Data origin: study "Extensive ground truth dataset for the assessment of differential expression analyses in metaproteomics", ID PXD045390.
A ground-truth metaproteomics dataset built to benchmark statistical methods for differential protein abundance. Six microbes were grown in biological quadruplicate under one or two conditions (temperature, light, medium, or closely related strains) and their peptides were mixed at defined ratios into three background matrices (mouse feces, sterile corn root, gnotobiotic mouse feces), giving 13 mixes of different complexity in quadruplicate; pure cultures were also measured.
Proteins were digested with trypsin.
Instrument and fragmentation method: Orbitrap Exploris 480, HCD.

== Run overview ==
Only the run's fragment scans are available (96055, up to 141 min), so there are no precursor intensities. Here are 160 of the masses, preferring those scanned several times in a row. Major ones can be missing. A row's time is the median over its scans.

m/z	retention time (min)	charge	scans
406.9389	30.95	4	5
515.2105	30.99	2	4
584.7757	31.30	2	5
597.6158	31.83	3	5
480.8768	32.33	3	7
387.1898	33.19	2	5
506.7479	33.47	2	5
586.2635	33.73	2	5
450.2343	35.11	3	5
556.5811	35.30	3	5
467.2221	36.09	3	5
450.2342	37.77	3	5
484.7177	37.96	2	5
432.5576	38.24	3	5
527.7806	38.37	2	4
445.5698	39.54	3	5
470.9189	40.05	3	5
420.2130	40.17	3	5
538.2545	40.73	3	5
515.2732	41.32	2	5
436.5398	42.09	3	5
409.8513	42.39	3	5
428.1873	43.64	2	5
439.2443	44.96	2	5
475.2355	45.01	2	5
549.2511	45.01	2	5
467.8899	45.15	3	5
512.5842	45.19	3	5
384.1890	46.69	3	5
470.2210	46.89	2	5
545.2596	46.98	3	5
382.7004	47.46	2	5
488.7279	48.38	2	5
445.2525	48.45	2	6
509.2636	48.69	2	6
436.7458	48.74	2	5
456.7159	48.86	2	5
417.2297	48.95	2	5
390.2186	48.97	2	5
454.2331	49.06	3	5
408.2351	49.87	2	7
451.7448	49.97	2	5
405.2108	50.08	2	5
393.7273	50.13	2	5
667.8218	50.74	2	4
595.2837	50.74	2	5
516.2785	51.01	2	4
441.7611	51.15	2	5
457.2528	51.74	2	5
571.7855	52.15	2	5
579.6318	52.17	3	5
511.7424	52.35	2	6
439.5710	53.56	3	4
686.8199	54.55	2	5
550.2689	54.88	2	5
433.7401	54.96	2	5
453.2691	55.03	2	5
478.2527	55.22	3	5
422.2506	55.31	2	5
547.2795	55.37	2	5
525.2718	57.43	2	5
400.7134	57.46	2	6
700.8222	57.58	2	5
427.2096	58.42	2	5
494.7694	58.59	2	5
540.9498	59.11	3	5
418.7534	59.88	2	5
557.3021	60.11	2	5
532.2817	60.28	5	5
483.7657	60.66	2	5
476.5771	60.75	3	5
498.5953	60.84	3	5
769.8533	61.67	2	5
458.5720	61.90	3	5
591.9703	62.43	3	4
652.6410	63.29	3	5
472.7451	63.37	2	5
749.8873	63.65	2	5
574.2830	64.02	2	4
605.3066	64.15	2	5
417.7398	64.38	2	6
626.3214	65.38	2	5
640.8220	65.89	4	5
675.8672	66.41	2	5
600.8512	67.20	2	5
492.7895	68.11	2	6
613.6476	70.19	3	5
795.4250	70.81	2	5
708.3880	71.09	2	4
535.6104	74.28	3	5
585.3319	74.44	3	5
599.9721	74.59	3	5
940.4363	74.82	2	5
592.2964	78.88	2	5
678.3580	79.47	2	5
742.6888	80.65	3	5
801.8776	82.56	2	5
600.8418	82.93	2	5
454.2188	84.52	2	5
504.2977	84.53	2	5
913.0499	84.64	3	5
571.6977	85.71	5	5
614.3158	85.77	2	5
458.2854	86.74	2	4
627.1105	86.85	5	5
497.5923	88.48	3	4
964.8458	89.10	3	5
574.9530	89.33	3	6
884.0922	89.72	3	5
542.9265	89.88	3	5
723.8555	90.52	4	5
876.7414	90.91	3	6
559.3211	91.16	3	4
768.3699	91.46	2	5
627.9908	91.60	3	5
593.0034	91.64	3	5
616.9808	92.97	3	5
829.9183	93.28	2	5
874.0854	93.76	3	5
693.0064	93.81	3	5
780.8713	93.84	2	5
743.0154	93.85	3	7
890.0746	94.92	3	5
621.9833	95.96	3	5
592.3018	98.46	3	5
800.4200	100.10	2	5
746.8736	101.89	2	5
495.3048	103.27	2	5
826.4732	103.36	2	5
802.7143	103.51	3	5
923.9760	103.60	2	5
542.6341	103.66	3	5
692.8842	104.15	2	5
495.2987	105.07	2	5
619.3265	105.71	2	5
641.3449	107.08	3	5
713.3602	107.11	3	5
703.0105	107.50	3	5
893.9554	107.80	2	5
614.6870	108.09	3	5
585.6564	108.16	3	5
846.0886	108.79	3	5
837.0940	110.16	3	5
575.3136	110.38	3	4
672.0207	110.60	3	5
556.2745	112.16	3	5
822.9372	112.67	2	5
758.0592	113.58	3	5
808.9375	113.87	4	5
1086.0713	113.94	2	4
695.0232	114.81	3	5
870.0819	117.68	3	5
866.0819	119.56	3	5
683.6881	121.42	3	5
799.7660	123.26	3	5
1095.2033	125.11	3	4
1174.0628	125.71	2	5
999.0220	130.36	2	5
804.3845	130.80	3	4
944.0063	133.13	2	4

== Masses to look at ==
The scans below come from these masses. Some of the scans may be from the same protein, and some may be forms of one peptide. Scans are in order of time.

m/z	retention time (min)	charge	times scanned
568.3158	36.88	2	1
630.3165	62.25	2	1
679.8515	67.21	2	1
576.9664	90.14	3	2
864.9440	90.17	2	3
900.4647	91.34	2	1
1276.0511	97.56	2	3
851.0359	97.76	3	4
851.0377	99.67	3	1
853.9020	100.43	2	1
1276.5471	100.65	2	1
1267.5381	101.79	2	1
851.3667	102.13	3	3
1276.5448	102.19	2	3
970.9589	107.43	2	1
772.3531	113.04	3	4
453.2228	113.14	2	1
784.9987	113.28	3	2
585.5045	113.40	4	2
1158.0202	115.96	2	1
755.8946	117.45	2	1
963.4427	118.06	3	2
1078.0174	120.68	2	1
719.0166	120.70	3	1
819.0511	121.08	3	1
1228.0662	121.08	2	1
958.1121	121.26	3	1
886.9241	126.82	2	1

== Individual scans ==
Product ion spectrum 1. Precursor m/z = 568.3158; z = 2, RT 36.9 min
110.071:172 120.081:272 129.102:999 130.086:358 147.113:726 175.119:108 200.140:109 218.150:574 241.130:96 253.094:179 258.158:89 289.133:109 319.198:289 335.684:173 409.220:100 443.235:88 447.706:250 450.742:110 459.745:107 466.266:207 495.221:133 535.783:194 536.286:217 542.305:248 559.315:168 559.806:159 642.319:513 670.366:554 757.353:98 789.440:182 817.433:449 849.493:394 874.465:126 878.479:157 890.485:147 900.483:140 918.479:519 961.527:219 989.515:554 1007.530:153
Fragment assignments: {"y1": 147.113, "y2": 218.150, "y3": 319.198, "y4": 466.266, "y8": 878.479, "b2": 258.158, "b4": 443.235, "b5": 542.305, "b6": 670.366, "b6^2+": 335.684, "b7": 817.433, "b7^2+": 409.220, "b8": 918.479, "b8^2+": 459.745, "b9": 989.515, "y1-H2O": 129.102, "y1-NH3": 130.086, "y2-H2O": 200.140, "b2-NH3": 241.130, "b8-H2O^2+": 450.742, "a7": 789.440, "a8": 890.485, "a9": 961.527, "precursor-H2O^2+": 559.315, "precursor-NH3^2+": 559.806, "imm(F)": 120.081}
Peptide: TRGQVQFTAK [99%]
Source protein: Porin (ropA1, Q1MFL0, Rhizobium johnstonii)

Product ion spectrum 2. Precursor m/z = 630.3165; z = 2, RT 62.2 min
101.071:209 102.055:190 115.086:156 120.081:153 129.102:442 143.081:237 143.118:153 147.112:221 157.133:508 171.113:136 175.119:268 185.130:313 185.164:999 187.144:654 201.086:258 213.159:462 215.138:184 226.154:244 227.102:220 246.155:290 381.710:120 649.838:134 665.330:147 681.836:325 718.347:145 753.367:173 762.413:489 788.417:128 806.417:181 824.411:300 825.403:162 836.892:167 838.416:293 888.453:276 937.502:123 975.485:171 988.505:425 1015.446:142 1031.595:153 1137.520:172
Fragment assignments: {"y1": 175.119, "y6": 762.413, "y6^2+": 381.710, "y8": 988.505, "b2": 143.081, "a2": 115.086, "imm(E)": 102.055}
Peptide: AAEPEPVEYVR [75%]
Source protein: Porin (ropA1, Q1MFL0, Rhizobium johnstonii), if the peptide is right

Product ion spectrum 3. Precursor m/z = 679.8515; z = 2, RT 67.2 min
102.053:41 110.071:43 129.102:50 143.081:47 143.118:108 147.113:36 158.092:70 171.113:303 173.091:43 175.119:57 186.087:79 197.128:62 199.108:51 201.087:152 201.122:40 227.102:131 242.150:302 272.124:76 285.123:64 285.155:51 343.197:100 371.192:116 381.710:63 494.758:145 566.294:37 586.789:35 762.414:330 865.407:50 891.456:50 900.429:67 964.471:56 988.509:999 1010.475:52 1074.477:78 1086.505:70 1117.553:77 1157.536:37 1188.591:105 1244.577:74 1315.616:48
Fragment assignments: {"y1": 175.119, "y4": 566.294, "y6": 762.414, "y6^2+": 381.710, "y7": 891.456, "y8": 988.509, "y8^2+": 494.758, "y9": 1117.553, "y10": 1188.591, "b2": 171.113, "b3": 242.150, "b4": 371.192, "y1-NH3": 158.092, "a2": 143.118, "a4": 343.197, "internal-AA": 143.081, "internal-AE-CO": 173.091, "internal-PV": 197.128, "internal-EP-CO": 199.108, "internal-AE": 201.087, "internal-EP": 227.102, "internal-AAE": 272.124, "imm(E)": 102.053}
Peptide: VAAEPEPVEYVR [99%]
Source protein: Porin (ropA1, Q1MFL0, Rhizobium johnstonii)

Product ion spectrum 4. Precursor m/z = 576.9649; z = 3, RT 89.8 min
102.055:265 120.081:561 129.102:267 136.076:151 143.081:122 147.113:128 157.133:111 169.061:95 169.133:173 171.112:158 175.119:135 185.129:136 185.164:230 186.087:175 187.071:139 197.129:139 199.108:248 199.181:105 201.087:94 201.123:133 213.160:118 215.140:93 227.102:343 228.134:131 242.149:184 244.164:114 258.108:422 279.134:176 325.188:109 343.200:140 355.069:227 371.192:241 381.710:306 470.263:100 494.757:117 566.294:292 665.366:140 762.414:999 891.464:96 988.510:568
Compared with scan 3, the neutral mass is about 370.18 Da heavier. Shared peaks include scan 3's y1, y4, y6, y6^2+, y7, y8 and y8^2+.
Fragment assignments: {"y1": 175.119, "y4": 566.294, "y5": 665.366, "y6": 762.414, "y6^2+": 381.710, "y7": 891.464, "y8": 988.510, "y8^2+": 494.757, "b2": 187.071, "b3": 258.108, "b4": 371.192, "b5": 470.263, "b2-H2O": 169.061, "a4": 343.200, "internal-AA": 143.081, "internal-AI-CO": 157.133, "internal-PV-CO": 169.133, "internal-VA": 171.112, "internal-AI": 185.129, "internal-IV-CO": 185.164, "internal-PV": 197.129, "internal-EP-CO": 199.108, "internal-AE": 201.087, "internal-IV": 213.160, "internal-EP": 227.102, "internal-VAA": 242.149, "imm(E)": 102.055, "imm(Y)": 136.076}
Peptide: ADAIVAAEPEPVEYVR [99%]
Source protein: Porin (ropA1, Q1MFL0, Rhizobium johnstonii)

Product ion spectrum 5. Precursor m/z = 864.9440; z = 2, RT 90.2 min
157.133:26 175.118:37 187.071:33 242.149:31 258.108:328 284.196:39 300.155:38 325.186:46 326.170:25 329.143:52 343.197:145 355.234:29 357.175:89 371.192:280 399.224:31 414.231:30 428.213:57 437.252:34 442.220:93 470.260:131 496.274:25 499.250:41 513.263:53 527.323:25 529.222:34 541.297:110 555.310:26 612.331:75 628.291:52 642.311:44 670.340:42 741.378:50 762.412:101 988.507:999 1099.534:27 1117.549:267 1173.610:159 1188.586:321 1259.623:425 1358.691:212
Same neutral mass as scan 4, at another charge and at about the same time. The peaks in common include scan 4's b2, b3, b4, b5, y1, y6 and y8.
Fragment assignments: {"y1": 175.118, "y3": 437.252, "y6": 762.412, "y8": 988.507, "y9": 1117.549, "y10": 1188.586, "y11": 1259.623, "y12": 1358.691, "b2": 187.071, "b3": 258.108, "b4": 371.192, "b5": 470.260, "b6": 541.297, "b7": 612.331, "b8": 741.378, "y9-H2O": 1099.534, "a4": 343.197, "internal-VAA": 242.149, "internal-AIV": 284.196, "internal-DAI": 300.155, "internal-EPV": 326.170, "internal-AIVA": 355.234, "internal-DAIV": 399.224}
Peptide: ADAIVAAEPEPVEYVR [99%]
Source protein: Porin (ropA1, Q1MFL0, Rhizobium johnstonii)

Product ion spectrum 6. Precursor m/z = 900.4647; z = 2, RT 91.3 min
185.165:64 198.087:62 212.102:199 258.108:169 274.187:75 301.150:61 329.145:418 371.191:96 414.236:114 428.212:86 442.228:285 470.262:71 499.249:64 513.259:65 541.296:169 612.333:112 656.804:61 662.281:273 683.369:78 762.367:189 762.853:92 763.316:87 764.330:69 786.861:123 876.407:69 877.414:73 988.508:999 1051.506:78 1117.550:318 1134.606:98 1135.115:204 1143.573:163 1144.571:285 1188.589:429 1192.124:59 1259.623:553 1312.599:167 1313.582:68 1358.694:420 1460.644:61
Against scan 5, this peptide measures about 71.04 Da heavier. Shared peaks include that scan's y8, y9, y10, y11 and y12. Moved by the same mass: that scan's b2 to 258.108 (b3 here), b3 to 329.145 (b4 here), b4 to 442.228 (b5 here), b5 to 541.296 (b6 here), b6 to 612.333 (b7 here).
Fragment assignments: {"y2": 274.187, "y8": 988.508, "y9": 1117.550, "y10": 1188.589, "y11": 1259.623, "y12": 1358.694, "b3": 258.108, "b4": 329.145, "b5": 442.228, "b6": 541.296, "b7": 612.333, "b8": 683.369, "a4": 301.150, "a5": 414.236, "internal-ADAI": 371.191}
Peptide: AADAIVAAEPEPVEYVR [99%]
Source protein: Porin (ropA1, Q1MFL0, Rhizobium johnstonii)

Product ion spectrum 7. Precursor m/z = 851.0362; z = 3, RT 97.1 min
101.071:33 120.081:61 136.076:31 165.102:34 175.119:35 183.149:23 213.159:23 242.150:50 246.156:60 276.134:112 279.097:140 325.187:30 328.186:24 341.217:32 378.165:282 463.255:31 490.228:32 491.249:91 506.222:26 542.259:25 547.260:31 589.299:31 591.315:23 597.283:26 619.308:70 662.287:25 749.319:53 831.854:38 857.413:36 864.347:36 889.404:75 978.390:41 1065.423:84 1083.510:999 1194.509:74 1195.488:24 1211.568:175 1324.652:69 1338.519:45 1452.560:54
Fragment assignments: {"y1": 175.119, "y2": 246.156, "y4": 547.260, "y5": 662.287, "y6": 749.319, "y7": 864.347, "y8": 978.390, "y9": 1065.423, "y12": 1338.519, "y13": 1452.560, "y15^2+": 831.854, "b2": 276.134, "b4": 490.228, "b5": 589.299, "b8": 889.404, "internal-PLN": 325.187, "imm(Q)": 101.071, "imm(F)": 120.081}
Peptide: FQVDVGDQPLNGSESNDSDWDAR [99%]
Source protein: Porin (ropA1, Q1MFL0, Rhizobium johnstonii)
Further peaks fit a co-eluting peptide: YDVLQPEYNLYER (2+, m/z 851.41): b2 279.097, b3 378.165, b4 491.249, b5 619.308, y6 857.413, y8 1083.510, y9 1211.568, y10 1324.652

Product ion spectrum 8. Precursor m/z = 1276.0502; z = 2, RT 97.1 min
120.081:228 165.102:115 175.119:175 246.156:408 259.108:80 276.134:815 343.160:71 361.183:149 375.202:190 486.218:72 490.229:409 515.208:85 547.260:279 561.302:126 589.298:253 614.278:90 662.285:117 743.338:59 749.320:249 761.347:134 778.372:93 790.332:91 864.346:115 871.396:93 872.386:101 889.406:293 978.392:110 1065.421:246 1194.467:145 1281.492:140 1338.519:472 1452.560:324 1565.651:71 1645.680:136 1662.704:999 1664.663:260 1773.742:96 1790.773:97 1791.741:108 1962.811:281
Same neutral mass as scan 7, in a different charge state and at about the same time. Shared peaks include scan 7's y4, y5, y6, y7, y8, y9, y12 and y13.
Fragment assignments: {"y1": 175.119, "y2": 246.156, "y3": 361.183, "y4": 547.260, "y5": 662.285, "y6": 749.320, "y7": 864.346, "y8": 978.392, "y9": 1065.421, "y10": 1194.467, "y11": 1281.492, "y12": 1338.519, "y13": 1452.560, "y14": 1565.651, "y15": 1662.704, "y16": 1790.773, "y18": 1962.811, "b2": 276.134, "b3": 375.202, "b4": 490.229, "b5": 589.298, "b7": 761.347, "b8": 889.406, "y15-NH3": 1645.680, "y16-NH3": 1773.742, "b2-NH3": 259.108, "b7-H2O": 743.338, "b8-H2O": 871.396, "b8-NH3": 872.386, "a5": 561.302, "internal-QVD": 343.160, "imm(F)": 120.081}
Peptide: FQVDVGDQPLNGSESNDSDWDAR [99%]
Source protein: Porin (ropA1, Q1MFL0, Rhizobium johnstonii)

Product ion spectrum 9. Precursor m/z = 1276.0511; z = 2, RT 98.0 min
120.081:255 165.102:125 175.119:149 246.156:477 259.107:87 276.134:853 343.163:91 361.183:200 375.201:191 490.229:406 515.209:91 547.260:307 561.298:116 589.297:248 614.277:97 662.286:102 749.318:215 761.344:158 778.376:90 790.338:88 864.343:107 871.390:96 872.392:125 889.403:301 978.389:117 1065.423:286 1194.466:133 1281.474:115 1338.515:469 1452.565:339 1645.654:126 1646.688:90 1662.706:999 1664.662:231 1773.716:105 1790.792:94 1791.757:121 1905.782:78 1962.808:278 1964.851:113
Same neutral mass as scan 7, in a different charge state. The peaks in common include scan 7's y4, y5, y6, y7, y8, y9, y12 and y13.
Fragment assignments: {"y1": 175.119, "y2": 246.156, "y3": 361.183, "y4": 547.260, "y5": 662.286, "y6": 749.318, "y7": 864.343, "y8": 978.389, "y9": 1065.423, "y10": 1194.466, "y12": 1338.515, "y13": 1452.565, "y15": 1662.706, "y17": 1905.782, "y18": 1962.808, "b2": 276.134, "b3": 375.201, "b4": 490.229, "b5": 589.297, "b7": 761.344, "b8": 889.403, "y15-NH3": 1645.654, "y16-NH3": 1773.716, "b2-NH3": 259.107, "b8-H2O": 871.390, "a5": 561.298, "internal-QVD": 343.163, "imm(F)": 120.081}
Peptide: FQVDVGDQPLNGSESNDSDWDAR [99%]
Source protein: Porin (ropA1, Q1MFL0, Rhizobium johnstonii)

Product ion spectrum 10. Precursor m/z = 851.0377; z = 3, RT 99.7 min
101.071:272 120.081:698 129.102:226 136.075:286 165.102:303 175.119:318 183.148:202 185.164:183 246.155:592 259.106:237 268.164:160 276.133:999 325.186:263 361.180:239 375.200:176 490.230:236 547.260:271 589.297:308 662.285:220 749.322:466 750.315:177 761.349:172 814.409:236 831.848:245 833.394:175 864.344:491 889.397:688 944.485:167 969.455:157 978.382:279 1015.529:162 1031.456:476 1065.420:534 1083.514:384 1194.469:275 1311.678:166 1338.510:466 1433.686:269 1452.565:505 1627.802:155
The same neutral mass as scan 9, at another charge, but 2 min later. Recurring here: scan 9's y5, y6, y7, y8, y9, y10, y12 and y13.
Fragment assignments: {"y1": 175.119, "y2": 246.155, "y3": 361.180, "y4": 547.260, "y5": 662.285, "y6": 749.322, "y7": 864.344, "y8": 978.382, "y9": 1065.420, "y10": 1194.469, "y12": 1338.510, "y13": 1452.565, "y15^2+": 831.848, "b2": 276.133, "b3": 375.200, "b4": 490.230, "b5": 589.297, "b7": 761.349, "b8": 889.397, "b2-NH3": 259.106, "internal-PLN": 325.186, "imm(Q)": 101.071, "imm(F)": 120.081}
Peptide: FQVDVGDQPLNGSESNDSDWDAR [99%]
Source protein: Porin (ropA1, Q1MFL0, Rhizobium johnstonii)

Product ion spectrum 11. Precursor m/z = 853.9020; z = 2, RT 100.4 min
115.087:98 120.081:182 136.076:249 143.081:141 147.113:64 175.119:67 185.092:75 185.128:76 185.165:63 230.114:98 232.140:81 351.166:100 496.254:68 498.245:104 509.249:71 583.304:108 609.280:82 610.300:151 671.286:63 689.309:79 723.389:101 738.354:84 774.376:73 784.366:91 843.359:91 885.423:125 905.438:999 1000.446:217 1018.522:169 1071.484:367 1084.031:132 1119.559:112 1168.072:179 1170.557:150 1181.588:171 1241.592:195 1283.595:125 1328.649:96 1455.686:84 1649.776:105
Fragment assignments: {"y1": 147.113, "y8": 905.438, "y9": 1018.522, "y10": 1181.588, "y11": 1328.649, "y14": 1649.776, "b6-H2O": 671.286, "b7-H2O": 784.366, "imm(F)": 120.081, "imm(Y)": 136.076}
Peptide: GTGYFYIPGTETC[Carbamidomethyl]LK [90%]
Source protein: Porin (ropA1, Q1MFL0, Rhizobium johnstonii)

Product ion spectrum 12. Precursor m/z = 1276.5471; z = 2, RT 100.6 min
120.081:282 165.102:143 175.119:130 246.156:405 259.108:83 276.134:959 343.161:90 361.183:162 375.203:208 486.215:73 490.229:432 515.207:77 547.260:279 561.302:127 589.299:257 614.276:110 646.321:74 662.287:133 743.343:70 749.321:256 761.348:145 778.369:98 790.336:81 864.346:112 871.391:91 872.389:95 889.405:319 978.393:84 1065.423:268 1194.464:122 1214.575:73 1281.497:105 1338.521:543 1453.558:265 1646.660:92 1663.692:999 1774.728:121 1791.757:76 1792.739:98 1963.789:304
Against scan 10, the neutral mass is about 0.99 Da heavier. Recurring here: scan 10's y4, y5, y6, y7, y8, y9, y10 and y12. Shifted by that mass: scan 10's y13 to 1453.558.
Fragment assignments: {"y1": 175.119, "y2": 246.156, "y3": 361.183, "y4": 547.260, "y5": 662.287, "y6": 749.321, "y7": 864.346, "y8": 978.393, "y9": 1065.423, "y10": 1194.464, "y11": 1281.497, "y12": 1338.521, "y13": 1453.558, "y15": 1663.692, "y16": 1791.757, "y18": 1963.789, "b2": 276.134, "b3": 375.203, "b4": 490.229, "b5": 589.299, "b6": 646.321, "b7": 761.348, "b8": 889.405, "b11": 1214.575, "y15-NH3": 1646.660, "y16-NH3": 1774.728, "b2-NH3": 259.108, "b7-H2O": 743.343, "b8-H2O": 871.391, "a5": 561.302, "internal-QVD": 343.161, "imm(F)": 120.081, "b8-H2O M+1": 872.389}
Peptide: FQVDVGDQPLN[Deamidated]GSESNDSDWDAR [99%]
Source protein: Porin (ropA1, Q1MFL0, Rhizobium johnstonii)

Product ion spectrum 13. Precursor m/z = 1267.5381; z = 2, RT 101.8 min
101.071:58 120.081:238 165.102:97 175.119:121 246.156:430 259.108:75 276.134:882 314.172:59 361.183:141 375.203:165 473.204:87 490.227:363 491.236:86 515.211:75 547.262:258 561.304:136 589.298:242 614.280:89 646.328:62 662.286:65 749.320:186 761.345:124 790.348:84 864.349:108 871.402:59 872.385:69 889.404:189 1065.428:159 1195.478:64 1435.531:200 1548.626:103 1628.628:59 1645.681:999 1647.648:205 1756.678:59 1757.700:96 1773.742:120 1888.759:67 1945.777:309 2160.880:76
Relative to scan 8, the neutral mass is about 17.02 Da lighter. Recurring here: scan 8's y1, y2, y3, y4, y5, y6, y7 and y9. Moved by the same mass: scan 8's y13 to 1435.531, y14 to 1548.626, y15 to 1645.681, y16 to 1773.742, y18 to 1945.777.
Fragment assignments: {"y1": 175.119, "y2": 246.156, "y3": 361.183, "y4": 547.262, "y5": 662.286, "y6": 749.320, "y7": 864.349, "y9": 1065.428, "y13": 1435.531, "y14": 1548.626, "y15": 1645.681, "y16": 1773.742, "y17": 1888.759, "y18": 1945.777, "b2": 276.134, "b3": 375.203, "b4": 490.227, "b5": 589.298, "b6": 646.328, "b7": 761.345, "b8": 889.404, "y15-NH3": 1628.628, "b2-NH3": 259.108, "b4-NH3": 473.204, "b8-H2O": 871.402, "b8-NH3": 872.385, "a5": 561.304, "internal-VDV": 314.172, "imm(Q)": 101.071, "imm(F)": 120.081}
Peptide: FQVDVGDQPLN[Ammonia-loss]GSESNDSDWDAR [70%]
Source protein: Porin (ropA1, Q1MFL0, Rhizobium johnstonii), if the peptide is right

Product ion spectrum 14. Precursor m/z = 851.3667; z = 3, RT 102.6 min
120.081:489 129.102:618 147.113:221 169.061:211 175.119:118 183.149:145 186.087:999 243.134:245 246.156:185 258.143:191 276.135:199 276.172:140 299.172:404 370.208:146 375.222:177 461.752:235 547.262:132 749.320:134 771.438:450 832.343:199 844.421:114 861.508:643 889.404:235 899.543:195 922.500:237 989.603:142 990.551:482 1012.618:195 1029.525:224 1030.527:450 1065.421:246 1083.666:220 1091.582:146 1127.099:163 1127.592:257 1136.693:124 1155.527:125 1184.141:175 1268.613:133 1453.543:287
The same neutral mass as scan 12, at another charge, but 2 min later. Shared peaks include that scan's b2, b8, y1, y2, y4, y6, y9 and y13.
Fragment assignments: {"y1": 175.119, "y2": 246.156, "y4": 547.262, "y6": 749.320, "y9": 1065.421, "y13": 1453.543, "y15^2+": 832.343, "b2": 276.135, "b8": 889.404, "imm(F)": 120.081}
Peptide: FQVDVGDQPLN[Deamidated]GSESNDSDWDAR [85%]
Source protein: Porin (ropA1, Q1MFL0, Rhizobium johnstonii)

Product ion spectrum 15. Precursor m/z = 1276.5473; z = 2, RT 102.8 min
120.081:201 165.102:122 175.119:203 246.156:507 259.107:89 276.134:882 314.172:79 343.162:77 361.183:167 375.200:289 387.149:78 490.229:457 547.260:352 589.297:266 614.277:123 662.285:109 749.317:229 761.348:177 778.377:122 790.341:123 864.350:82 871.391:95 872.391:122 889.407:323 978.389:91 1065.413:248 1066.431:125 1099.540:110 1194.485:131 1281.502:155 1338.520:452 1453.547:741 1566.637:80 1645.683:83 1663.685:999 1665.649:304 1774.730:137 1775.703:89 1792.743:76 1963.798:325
The same precursor as scan 12, but 2 min later. The peaks in common include scan 12's y7, y8, y9, y11, y12, y13, y15 and y18.
Fragment assignments: {"y1": 175.119, "y2": 246.156, "y3": 361.183, "y4": 547.260, "y5": 662.285, "y6": 749.317, "y7": 864.350, "y8": 978.389, "y9": 1065.413, "y11": 1281.502, "y12": 1338.520, "y13": 1453.547, "y14": 1566.637, "y15": 1663.685, "y18": 1963.798, "b2": 276.134, "b3": 375.200, "b4": 490.229, "b5": 589.297, "b7": 761.348, "b8": 889.407, "b10": 1099.540, "y15-H2O": 1645.683, "y16-NH3": 1774.730, "b2-NH3": 259.107, "b8-H2O": 871.391, "internal-VDV": 314.172, "internal-QVD": 343.162, "internal-DVGD": 387.149, "imm(F)": 120.081}
Peptide: FQVDVGDQPLN[Deamidated]GSESNDSDWDAR [99%]
Source protein: Porin (ropA1, Q1MFL0, Rhizobium johnstonii)

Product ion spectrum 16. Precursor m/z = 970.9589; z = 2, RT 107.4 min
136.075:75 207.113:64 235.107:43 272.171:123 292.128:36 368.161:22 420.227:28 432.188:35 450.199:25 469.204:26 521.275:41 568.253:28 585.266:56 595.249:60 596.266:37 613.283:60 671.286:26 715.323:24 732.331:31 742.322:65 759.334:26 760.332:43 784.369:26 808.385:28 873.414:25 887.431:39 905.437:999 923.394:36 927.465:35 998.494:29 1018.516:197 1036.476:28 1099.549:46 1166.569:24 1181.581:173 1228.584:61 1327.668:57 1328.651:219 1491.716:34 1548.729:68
Against scan 11, this peptide measures about 234.11 Da heavier. Shared peaks include that scan's y8, y9, y10 and y11.
Fragment assignments: {"y3": 420.227, "y4": 521.275, "y7": 808.385, "y8": 905.437, "y9": 1018.516, "y10": 1181.581, "y11": 1328.651, "y12": 1491.716, "y13": 1548.729, "b2": 235.107, "b3": 292.128, "b5": 450.199, "b7": 760.332, "b8": 923.394, "b9": 1036.476, "y8-H2O": 887.431, "b5-H2O": 432.188, "b6-H2O": 595.249, "b7-H2O": 742.322, "a2": 207.113, "a7": 732.331, "internal-GYF": 368.161, "internal-TGYF": 469.204, "imm(Y)": 136.075}
Peptide: AYGTGYFYIPGTETC[Carbamidomethyl]LK [99%]
Source protein: Porin (ropA1, Q1MFL0, Rhizobium johnstonii)

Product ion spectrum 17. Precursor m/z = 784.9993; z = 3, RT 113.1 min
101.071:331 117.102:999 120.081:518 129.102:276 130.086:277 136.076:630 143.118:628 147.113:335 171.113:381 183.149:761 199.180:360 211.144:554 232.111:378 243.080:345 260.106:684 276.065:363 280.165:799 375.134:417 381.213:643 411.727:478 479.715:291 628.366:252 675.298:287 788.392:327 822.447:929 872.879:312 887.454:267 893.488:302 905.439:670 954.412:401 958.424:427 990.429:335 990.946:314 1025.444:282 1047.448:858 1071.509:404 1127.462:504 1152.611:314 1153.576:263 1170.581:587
Fragment assignments: {"y1": 147.113, "y15^2+": 872.879, "y16^2+": 954.412, "y18^2+": 1047.448, "y19^2+": 1127.462, "b2": 260.106, "b3": 375.134, "y1-H2O": 129.102, "y1-NH3": 130.086, "y11-NH3^2+": 675.298, "a2": 232.111, "imm(F)": 120.081, "imm(Y)": 136.076}
Peptide: VC[Carbamidomethyl]DAYGTGYFYIPGTETC[Carbamidomethyl]LK + a calcium ion in place of two protons (+37.947 Da) (site open) [40%]
Source protein: Porin (ropA1, Q1MFL0, Rhizobium johnstonii), if the peptide is right

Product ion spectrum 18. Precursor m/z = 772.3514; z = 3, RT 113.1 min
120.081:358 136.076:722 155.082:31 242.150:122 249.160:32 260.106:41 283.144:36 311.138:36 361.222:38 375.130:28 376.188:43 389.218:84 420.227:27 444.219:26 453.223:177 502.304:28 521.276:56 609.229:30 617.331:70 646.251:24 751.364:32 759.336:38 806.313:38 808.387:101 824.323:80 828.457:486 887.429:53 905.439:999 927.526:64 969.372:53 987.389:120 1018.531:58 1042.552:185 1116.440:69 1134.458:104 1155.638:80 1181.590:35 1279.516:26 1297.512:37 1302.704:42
Relative to scan 16, the neutral mass is about 374.13 Da heavier. Recurring here: scan 16's y3, y4, y7, y8, y9 and y10. Shifted by that mass: that scan's b2 to 609.229 (b5 here), b5 to 824.323 (b8 here), b7 to 1134.458 (b10 here), b8 to 1297.512 (b11 here).
Fragment assignments: {"y3": 420.227, "y4": 521.276, "y6": 751.364, "y6^2+": 376.188, "y7": 808.387, "y8": 905.439, "y8^2+": 453.223, "y9": 1018.531, "y10": 1181.590, "b2": 260.106, "b3": 375.130, "b5": 609.229, "b8": 824.323, "b9": 987.389, "b10": 1134.458, "b11": 1297.512, "y8-H2O": 887.429, "y8-H2O^2+": 444.219, "b8-H2O": 806.313, "b9-H2O": 969.372, "b10-H2O": 1116.440, "b11-H2O": 1279.516, "internal-PG": 155.082, "internal-YF-CO": 283.144, "internal-YF": 311.138, "internal-PGTETC[Carbamidomethyl]": 646.251, "imm(F)": 120.081, "imm(Y)": 136.076}
Peptide: VC[Carbamidomethyl]DAYGTGYFYIPGTETC[Carbamidomethyl]LK [99%]
Source protein: Porin (ropA1, Q1MFL0, Rhizobium johnstonii)
Further peaks fit a co-eluting peptide: AAVFIDVPGLTTSPR (2+, m/z 772.42): b3 242.150, b4 389.218, b5 502.304, b6 617.331, y8 828.457, y9 927.526, y10 1042.552, y11 1155.638, y12 1302.704

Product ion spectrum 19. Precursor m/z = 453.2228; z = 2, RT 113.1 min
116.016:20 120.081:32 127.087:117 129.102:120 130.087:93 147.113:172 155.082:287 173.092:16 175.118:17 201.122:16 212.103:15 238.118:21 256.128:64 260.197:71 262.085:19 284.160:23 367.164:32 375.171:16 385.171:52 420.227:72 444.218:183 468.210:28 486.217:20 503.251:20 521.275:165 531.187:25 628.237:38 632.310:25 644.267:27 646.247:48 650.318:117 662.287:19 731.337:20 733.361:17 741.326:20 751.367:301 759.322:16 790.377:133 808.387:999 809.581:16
Relative to scan 16, the neutral mass is about 1035.47 Da lighter. Shared peaks include scan 16's y3, y4 and y7.
Fragment assignments: {"y1": 147.113, "y2": 260.197, "y3": 420.227, "y4": 521.275, "y5": 650.318, "y6": 751.367, "y7": 808.387, "b2": 155.082, "b3": 256.128, "b4": 385.171, "b5": 486.217, "b6": 646.247, "y1-H2O": 129.102, "y1-NH3": 130.087, "y5-H2O": 632.310, "y6-H2O": 733.361, "y7-H2O": 790.377, "b3-H2O": 238.118, "b4-H2O": 367.164, "b5-H2O": 468.210, "b6-H2O": 628.237, "b7-H2O": 741.326, "a2": 127.087, "precursor-H2O^2+": 444.218, "internal-TC[Carbamidomethyl]": 262.085, "internal-TC[Carbamidomethyl]L": 375.171}
Peptide: PGTETC[Carbamidomethyl]LK [99%]
Source protein: Porin (ropA1, Q1MFL0, Rhizobium johnstonii)

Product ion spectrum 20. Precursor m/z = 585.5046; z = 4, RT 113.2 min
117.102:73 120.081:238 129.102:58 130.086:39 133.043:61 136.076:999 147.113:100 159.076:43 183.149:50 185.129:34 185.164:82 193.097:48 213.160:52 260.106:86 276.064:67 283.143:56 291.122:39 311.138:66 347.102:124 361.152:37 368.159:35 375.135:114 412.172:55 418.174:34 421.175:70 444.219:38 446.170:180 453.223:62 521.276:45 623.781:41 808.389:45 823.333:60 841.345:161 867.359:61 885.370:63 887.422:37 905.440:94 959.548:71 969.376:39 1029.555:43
Fragment assignments: no ion series assigned
Peptide: unidentified

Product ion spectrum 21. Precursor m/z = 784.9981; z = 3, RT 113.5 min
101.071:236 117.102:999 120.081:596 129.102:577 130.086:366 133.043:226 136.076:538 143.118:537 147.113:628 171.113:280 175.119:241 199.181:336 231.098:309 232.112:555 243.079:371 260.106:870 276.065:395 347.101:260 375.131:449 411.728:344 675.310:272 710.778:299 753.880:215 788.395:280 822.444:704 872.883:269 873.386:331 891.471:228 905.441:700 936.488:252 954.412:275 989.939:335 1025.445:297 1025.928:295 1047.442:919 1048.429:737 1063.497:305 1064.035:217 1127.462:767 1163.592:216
Fragment assignments: {"y1": 147.113, "y15^2+": 872.883, "y16^2+": 954.412, "y17^2+": 989.939, "y18^2+": 1047.442, "y19^2+": 1127.462, "b2": 260.106, "b3": 375.131, "y1-H2O": 129.102, "y1-NH3": 130.086, "a2": 232.112, "internal-C[Carbamidomethyl]DA": 347.101, "imm(F)": 120.081, "imm(C(cam))": 133.043, "imm(Y)": 136.076, "y15^2+ M+1": 873.386}
Peptide: VC[Carbamidomethyl]DAYGTGYFYIPGTETC[Carbamidomethyl]LK with a calcium ion in place of two protons (+37.947 Da) (unlocalised) [40%]
Source protein: Porin (ropA1, Q1MFL0, Rhizobium johnstonii), if the peptide is right

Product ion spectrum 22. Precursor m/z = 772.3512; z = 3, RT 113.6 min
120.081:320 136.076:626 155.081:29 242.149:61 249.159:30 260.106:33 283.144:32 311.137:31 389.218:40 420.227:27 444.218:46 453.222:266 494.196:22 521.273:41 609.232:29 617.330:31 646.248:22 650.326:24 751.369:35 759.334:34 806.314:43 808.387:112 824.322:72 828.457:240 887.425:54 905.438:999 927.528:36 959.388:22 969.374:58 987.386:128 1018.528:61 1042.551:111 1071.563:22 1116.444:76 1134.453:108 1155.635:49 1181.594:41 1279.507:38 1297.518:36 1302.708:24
Same precursor as scan 18 and at about the same time. The peaks in common include that scan's y3, y4, y6, y7, y8, y8^2+, y9 and y10.
Fragment assignments: {"y3": 420.227, "y4": 521.273, "y6": 751.369, "y7": 808.387, "y8": 905.438, "y8^2+": 453.222, "y9": 1018.528, "y10": 1181.594, "b2": 260.106, "b5": 609.232, "b8": 824.322, "b9": 987.386, "b10": 1134.453, "b11": 1297.518, "y8-H2O": 887.425, "y8-H2O^2+": 444.218, "b8-H2O": 806.314, "b9-H2O": 969.374, "b10-H2O": 1116.444, "b11-H2O": 1279.507, "a9": 959.388, "internal-PG": 155.081, "internal-YF-CO": 283.144, "internal-YF": 311.137, "internal-PGTETC[Carbamidomethyl]": 646.248, "imm(F)": 120.081, "imm(Y)": 136.076}
Peptide: VC[Carbamidomethyl]DAYGTGYFYIPGTETC[Carbamidomethyl]LK [99%]
Source protein: Porin (ropA1, Q1MFL0, Rhizobium johnstonii)
Further peaks fit a co-eluting peptide: AAVFIDVPGLTTSPR (2+, m/z 772.42): b3 242.149, b4 389.218, b6 617.330, y8 828.457, y9 927.528, y10 1042.551, y11 1155.635, y12 1302.708

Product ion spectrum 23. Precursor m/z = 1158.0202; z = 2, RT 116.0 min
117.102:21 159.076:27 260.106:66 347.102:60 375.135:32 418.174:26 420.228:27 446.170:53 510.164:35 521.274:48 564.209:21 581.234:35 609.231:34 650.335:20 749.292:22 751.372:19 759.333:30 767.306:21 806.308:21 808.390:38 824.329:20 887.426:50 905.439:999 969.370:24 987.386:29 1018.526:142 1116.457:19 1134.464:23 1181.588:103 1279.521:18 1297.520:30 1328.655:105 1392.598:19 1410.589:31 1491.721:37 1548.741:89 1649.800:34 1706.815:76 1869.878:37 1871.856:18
The same neutral mass as scan 22, in a different charge state, but 2 min later. Recurring here: that scan's b11, y3, y4, y6, y7, y8, y9 and y10.
Fragment assignments: {"y3": 420.228, "y4": 521.274, "y6": 751.372, "y7": 808.390, "y8": 905.439, "y9": 1018.526, "y10": 1181.588, "y11": 1328.655, "y12": 1491.721, "y13": 1548.741, "y14": 1649.800, "y15": 1706.815, "y16": 1869.878, "b2": 260.106, "b3": 375.135, "b4": 446.170, "b5": 609.231, "b7": 767.306, "b8": 824.329, "b9": 987.386, "b10": 1134.464, "b11": 1297.520, "b12": 1410.589, "y8-H2O": 887.426, "b7-H2O": 749.292, "b8-H2O": 806.308, "b9-H2O": 969.370, "b10-H2O": 1116.457, "b11-H2O": 1279.521, "b12-H2O": 1392.598, "a4": 418.174, "internal-GT": 159.076, "internal-C[Carbamidomethyl]DA": 347.102, "internal-C[Carbamidomethyl]DAY": 510.164}
Peptide: VC[Carbamidomethyl]DAYGTGYFYIPGTETC[Carbamidomethyl]LK [99%]
Source protein: Porin (ropA1, Q1MFL0, Rhizobium johnstonii)

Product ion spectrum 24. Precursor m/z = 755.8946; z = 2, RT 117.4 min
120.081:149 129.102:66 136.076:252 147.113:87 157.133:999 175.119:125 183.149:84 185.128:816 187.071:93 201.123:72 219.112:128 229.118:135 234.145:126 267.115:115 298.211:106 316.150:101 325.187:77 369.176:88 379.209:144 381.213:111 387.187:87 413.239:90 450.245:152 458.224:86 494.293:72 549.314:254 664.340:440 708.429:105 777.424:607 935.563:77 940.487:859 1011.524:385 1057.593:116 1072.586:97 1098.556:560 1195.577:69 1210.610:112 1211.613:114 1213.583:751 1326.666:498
Fragment assignments: {"y1": 175.119, "y3": 379.209, "y4": 450.245, "y5": 549.314, "y6": 664.340, "y7": 777.424, "y8": 940.487, "y9": 1011.524, "y10": 1098.556, "y11": 1213.583, "y12": 1326.666, "b2": 185.128, "b3": 298.211, "b4": 413.239, "y11-H2O": 1195.577, "a2": 157.133, "internal-LD-CO": 201.123, "internal-LD": 229.118, "internal-LDS": 316.150, "internal-LDSA": 387.187, "imm(F)": 120.081, "imm(Y)": 136.076}
Peptide: AILDSAYLDVAGFR [99%]
Source protein: Porin (ropA1, Q1MFL0, Rhizobium johnstonii)

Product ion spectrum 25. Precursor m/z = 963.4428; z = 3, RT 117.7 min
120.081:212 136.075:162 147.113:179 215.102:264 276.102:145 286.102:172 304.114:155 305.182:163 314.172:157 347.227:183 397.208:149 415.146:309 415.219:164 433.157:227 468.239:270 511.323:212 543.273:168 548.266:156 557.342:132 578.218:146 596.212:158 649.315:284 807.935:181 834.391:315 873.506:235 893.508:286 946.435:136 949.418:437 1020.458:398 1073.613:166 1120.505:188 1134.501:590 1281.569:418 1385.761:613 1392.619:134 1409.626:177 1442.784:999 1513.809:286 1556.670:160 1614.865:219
Fragment assignments: {"y1": 147.113, "y3": 305.182, "y5": 548.266, "y6": 649.315, "y8": 834.391, "y9": 949.418, "y10": 1020.458, "y11": 1134.501, "y12": 1281.569, "y13": 1409.626, "y14": 1556.670, "b3": 304.114, "b4": 433.157, "b11": 1120.505, "b3-H2O": 286.102, "b4-H2O": 415.146, "internal-M[Oxidation]Q": 276.102, "imm(F)": 120.081, "imm(Y)": 136.075}
Peptide: SDTEYGPLTGVIVM[Oxidation]QFNADNATDQASK [75%]; alternatively SDTEYGPLTGVIVM[Oxidation]QFNADNATDQSAK [10%]
The evidence is split between these peptides.

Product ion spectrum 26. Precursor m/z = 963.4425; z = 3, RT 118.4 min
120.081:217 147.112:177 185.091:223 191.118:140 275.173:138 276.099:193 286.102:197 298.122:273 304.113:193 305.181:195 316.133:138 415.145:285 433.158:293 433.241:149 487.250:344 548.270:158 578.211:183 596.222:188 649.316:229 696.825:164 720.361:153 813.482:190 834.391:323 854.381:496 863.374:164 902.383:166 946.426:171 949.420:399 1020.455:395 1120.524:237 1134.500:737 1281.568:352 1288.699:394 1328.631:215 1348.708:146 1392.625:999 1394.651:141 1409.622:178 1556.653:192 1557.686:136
Fragment assignments: {"y1": 147.112, "y3": 305.181, "y4": 433.241, "y5": 548.270, "y6": 649.316, "y7": 720.361, "y8": 834.391, "y9": 949.420, "y10": 1020.455, "y11": 1134.500, "y12": 1281.568, "y13": 1409.622, "y14": 1556.653, "b3": 304.113, "b4": 433.158, "b5": 596.222, "b8": 863.374, "b11": 1120.524, "y13-NH3": 1392.625, "b3-H2O": 286.102, "b4-H2O": 415.145, "b5-H2O": 578.211, "b9-H2O": 946.426, "internal-M[Oxidation]Q": 276.099, "imm(F)": 120.081}
Peptide: SDTEYGPLTGVIVM[Oxidation]QFNADNATDQASK [75%]; alternatively SDTEYGPLTGVIVM[Oxidation]QFNADNATDQSAK [15%]
The evidence is split between these peptides.

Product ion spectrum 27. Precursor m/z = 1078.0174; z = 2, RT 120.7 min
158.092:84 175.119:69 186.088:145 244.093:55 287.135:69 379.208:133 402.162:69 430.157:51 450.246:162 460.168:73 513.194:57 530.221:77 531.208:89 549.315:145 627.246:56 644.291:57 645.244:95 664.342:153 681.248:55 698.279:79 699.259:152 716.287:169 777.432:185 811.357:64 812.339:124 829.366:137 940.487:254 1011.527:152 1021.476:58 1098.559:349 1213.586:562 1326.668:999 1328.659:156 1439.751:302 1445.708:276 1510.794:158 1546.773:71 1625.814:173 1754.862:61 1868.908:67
Relative to scan 24, the neutral mass is about 644.25 Da heavier. The peaks in common include scan 24's y5, y6, y7, y8, y9, y10, y11 and y12. Moved by the same mass: scan 24's b2 to 829.366 (b8 here).
Fragment assignments: {"y1": 175.119, "y3": 379.208, "y4": 450.246, "y5": 549.315, "y6": 664.342, "y7": 777.432, "y8": 940.487, "y9": 1011.527, "y10": 1098.559, "y11": 1213.586, "y12": 1326.668, "y13": 1439.751, "y14": 1510.794, "y15": 1625.814, "y17": 1868.908, "b2": 186.088, "b3": 287.135, "b4": 402.162, "b5": 530.221, "b6": 645.244, "b7": 716.287, "b8": 829.366, "b5-NH3": 513.194, "b7-H2O": 698.279, "b7-NH3": 699.259, "b8-H2O": 811.357, "b8-NH3": 812.339, "a2": 158.092, "internal-DQ": 244.093, "internal-DQDA": 430.157, "internal-TDQD": 460.168}
Peptide: NATDQDAILDSAYLDVAGFR [99%]
Source protein: Porin (ropA1, Q1MFL0, Rhizobium johnstonii)

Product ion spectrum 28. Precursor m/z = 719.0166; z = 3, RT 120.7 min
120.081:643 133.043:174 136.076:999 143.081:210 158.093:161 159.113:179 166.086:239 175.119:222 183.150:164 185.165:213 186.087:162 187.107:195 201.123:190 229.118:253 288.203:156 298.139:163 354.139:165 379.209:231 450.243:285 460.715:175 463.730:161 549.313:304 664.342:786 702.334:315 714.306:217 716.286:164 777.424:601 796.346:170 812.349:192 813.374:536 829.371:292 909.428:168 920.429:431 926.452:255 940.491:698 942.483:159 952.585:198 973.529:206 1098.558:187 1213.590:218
The same neutral mass as scan 27, in a different charge state and at about the same time. Shared peaks include scan 27's y3, y4, y5, y6, y7, y8, y10 and y11.
Fragment assignments: {"y1": 175.119, "y3": 379.209, "y4": 450.243, "y5": 549.313, "y6": 664.342, "y7": 777.424, "y8": 940.491, "y10": 1098.558, "y11": 1213.590, "b2": 186.087, "b7": 716.286, "b8": 829.371, "y17-NH3^2+": 926.452, "b8-NH3": 812.349, "a2": 158.093, "internal-LD-CO": 201.123, "internal-LD": 229.118, "imm(F)": 120.081, "imm(Y)": 136.076}
Peptide: NATDQDAILDSAYLDVAGFR [99%]
Source protein: Porin (ropA1, Q1MFL0, Rhizobium johnstonii)

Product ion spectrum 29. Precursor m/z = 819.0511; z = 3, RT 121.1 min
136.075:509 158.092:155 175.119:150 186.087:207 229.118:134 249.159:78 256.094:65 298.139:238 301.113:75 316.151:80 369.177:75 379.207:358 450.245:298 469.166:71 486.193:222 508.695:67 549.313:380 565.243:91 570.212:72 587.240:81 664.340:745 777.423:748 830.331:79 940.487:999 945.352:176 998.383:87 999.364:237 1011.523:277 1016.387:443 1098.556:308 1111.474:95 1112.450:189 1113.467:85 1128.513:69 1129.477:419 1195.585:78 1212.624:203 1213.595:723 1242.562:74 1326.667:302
Relative to scan 28, the neutral mass is about 300.10 Da heavier. Shared peaks include scan 28's y1, y3, y4, y5, y6, y7, y8 and y10. Moved by the same mass: scan 28's b7 to 1016.387 (b10 here), b8 to 1129.477 (b11 here).
Fragment assignments: {"y1": 175.119, "y3": 379.207, "y4": 450.245, "y5": 549.313, "y6": 664.340, "y7": 777.423, "y8": 940.487, "y9": 1011.523, "y10": 1098.556, "y12": 1326.667, "b2": 186.087, "b3": 301.113, "b5": 486.193, "b6": 587.240, "b8": 830.331, "b9": 945.352, "b10": 1016.387, "b11": 1129.477, "b12": 1242.562, "b5-NH3": 469.166, "b6-NH3": 570.212, "b10-H2O": 998.383, "b10-NH3": 999.364, "b11-NH3": 1112.450, "a2": 158.092, "internal-LD": 229.118, "internal-LDS-H2O": 298.139, "internal-LDS": 316.151, "imm(Y)": 136.075}
Peptide: NADNATDQDAILDSAYLDVAGFR [99%]
Source protein: Porin (ropA1, Q1MFL0, Rhizobium johnstonii)

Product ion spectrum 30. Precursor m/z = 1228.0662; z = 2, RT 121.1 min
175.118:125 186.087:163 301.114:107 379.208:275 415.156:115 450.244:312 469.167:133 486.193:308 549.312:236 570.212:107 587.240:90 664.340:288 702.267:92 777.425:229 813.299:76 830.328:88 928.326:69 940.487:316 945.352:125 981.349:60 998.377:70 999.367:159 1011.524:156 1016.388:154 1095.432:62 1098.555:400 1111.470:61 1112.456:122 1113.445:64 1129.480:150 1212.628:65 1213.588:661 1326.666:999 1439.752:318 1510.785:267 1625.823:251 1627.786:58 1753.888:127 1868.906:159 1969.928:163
The same neutral mass as scan 29, in a different charge state and at about the same time. Shared peaks include scan 29's y4, y5, y6, y7, y8, y9, y10 and y12.
Fragment assignments: {"y1": 175.118, "y3": 379.208, "y4": 450.244, "y5": 549.312, "y6": 664.340, "y7": 777.425, "y8": 940.487, "y9": 1011.524, "y10": 1098.555, "y11": 1213.588, "y12": 1326.666, "y13": 1439.752, "y14": 1510.785, "y15": 1625.823, "y17": 1868.906, "b2": 186.087, "b3": 301.114, "b4": 415.156, "b5": 486.193, "b6": 587.240, "b7": 702.267, "b8": 830.328, "b9": 945.352, "b10": 1016.388, "b11": 1129.480, "b5-NH3": 469.167, "b6-NH3": 570.212, "b8-NH3": 813.299, "b9-NH3": 928.326, "b10-H2O": 998.377, "b10-NH3": 999.367, "b11-H2O": 1111.470, "b11-NH3": 1112.456}
Peptide: NADNATDQDAILDSAYLDVAGFR [99%]
Source protein: Porin (ropA1, Q1MFL0, Rhizobium johnstonii)

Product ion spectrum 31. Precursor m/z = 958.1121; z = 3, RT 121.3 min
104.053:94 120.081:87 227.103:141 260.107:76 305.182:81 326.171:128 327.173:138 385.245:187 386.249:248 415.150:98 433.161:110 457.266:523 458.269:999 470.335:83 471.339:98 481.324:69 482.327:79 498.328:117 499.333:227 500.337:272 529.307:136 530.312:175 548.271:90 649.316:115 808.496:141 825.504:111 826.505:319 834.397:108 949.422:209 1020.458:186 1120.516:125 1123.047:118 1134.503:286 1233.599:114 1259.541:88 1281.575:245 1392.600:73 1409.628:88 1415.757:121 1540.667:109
Fragment assignments: {"y3": 305.182, "y5": 548.271, "y6": 649.316, "y8": 834.397, "y9": 949.422, "y10": 1020.458, "y11": 1134.503, "y12": 1281.575, "y13": 1409.628, "y14": 1540.667, "b4": 433.161, "b11": 1120.516, "b12": 1233.599, "y13-NH3": 1392.600, "b4-H2O": 415.150, "imm(M)": 104.053, "imm(F)": 120.081}
Peptide: SDTEYGPLTGVIVMQFNADNATDQASK [85%]

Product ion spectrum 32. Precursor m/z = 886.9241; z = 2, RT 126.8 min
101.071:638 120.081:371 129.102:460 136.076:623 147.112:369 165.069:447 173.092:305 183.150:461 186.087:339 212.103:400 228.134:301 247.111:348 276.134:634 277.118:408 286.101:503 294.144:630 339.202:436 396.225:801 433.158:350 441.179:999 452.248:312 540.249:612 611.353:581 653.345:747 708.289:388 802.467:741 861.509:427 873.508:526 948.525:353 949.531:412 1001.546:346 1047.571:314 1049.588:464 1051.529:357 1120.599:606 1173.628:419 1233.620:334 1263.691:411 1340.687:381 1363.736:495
Relative to scan 31, the neutral mass is about 1099.48 Da lighter. Recurring here: scan 31's b4 and b12. Moved by the same mass: scan 31's y14 to 441.179 (y3 here).
Fragment assignments: {"y2": 294.144, "y3": 441.179, "y4": 540.249, "y5": 653.345, "y10": 1120.599, "y12": 1340.687, "b4": 433.158, "b12": 1233.620, "y2-H2O": 276.134, "y2-NH3": 277.118, "b3-H2O": 286.101, "imm(Q)": 101.071, "imm(F)": 120.081, "imm(Y)": 136.076}
Peptide: SDTEYGPLTGVIVM[Oxidation]QF [90%]
Source protein: Porin (ropA1, Q1MFL0, Rhizobium johnstonii)

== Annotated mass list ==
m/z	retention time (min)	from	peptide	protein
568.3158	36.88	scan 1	TRGQVQFTAK	ropA1
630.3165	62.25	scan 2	AAEPEPVEYVR (uncertain)	ropA1, if the peptide is right
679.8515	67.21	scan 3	VAAEPEPVEYVR	ropA1
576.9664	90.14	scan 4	ADAIVAAEPEPVEYVR	ropA1
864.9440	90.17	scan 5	ADAIVAAEPEPVEYVR	ropA1
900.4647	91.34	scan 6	AADAIVAAEPEPVEYVR	ropA1
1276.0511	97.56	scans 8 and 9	FQVDVGDQPLNGSESNDSDWDAR	ropA1
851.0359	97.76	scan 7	FQVDVGDQPLNGSESNDSDWDAR	ropA1
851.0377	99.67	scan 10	FQVDVGDQPLNGSESNDSDWDAR	ropA1
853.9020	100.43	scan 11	GTGYFYIPGTETC[Carbamidomethyl]LK	ropA1
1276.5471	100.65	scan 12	FQVDVGDQPLN[Deamidated]GSESNDSDWDAR	ropA1
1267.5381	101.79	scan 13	FQVDVGDQPLN[Ammonia-loss]GSESNDSDWDAR (uncertain)	ropA1, if the peptide is right
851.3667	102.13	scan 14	FQVDVGDQPLN[Deamidated]GSESNDSDWDAR	ropA1
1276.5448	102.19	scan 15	FQVDVGDQPLN[Deamidated]GSESNDSDWDAR	ropA1
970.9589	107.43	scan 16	AYGTGYFYIPGTETC[Carbamidomethyl]LK	ropA1
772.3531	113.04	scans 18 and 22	VC[Carbamidomethyl]DAYGTGYFYIPGTETC[Carbamidomethyl]LK	ropA1
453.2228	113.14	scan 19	PGTETC[Carbamidomethyl]LK	ropA1
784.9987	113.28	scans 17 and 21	VC[Carbamidomethyl]DAYGTGYFYIPGTETC[Carbamidomethyl]LK plus a calcium ion in place of two protons (+37.947 Da), site not determined (only a guess)	ropA1, if the peptide is right
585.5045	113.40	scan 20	not assigned	-
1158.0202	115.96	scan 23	VC[Carbamidomethyl]DAYGTGYFYIPGTETC[Carbamidomethyl]LK	ropA1
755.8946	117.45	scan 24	AILDSAYLDVAGFR	ropA1
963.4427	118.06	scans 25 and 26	SDTEYGPLTGVIVM[Oxidation]QFNADNATDQASK (uncertain)	-
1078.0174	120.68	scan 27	NATDQDAILDSAYLDVAGFR	ropA1
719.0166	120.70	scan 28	NATDQDAILDSAYLDVAGFR	ropA1
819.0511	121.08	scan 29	NADNATDQDAILDSAYLDVAGFR	ropA1
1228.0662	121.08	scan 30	NADNATDQDAILDSAYLDVAGFR	ropA1
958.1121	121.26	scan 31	SDTEYGPLTGVIVMQFNADNATDQASK	-
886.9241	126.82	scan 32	SDTEYGPLTGVIVM[Oxidation]QF	ropA1

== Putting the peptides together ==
- Scans 1, 3, 4, 5, 6, 7, 8, 9, 10, 11, 12, 14, 15, 16, 18, 19, 22, 23, 24, 27, 28, 29, 30 and 32: 13 peptides of Porin (ropA1, Q1MFL0, Rhizobium johnstonii). These scans cover residues 22-58 and 65-136 of its 340 residues. Scans 2, 13, 17 and 21 may belong here too.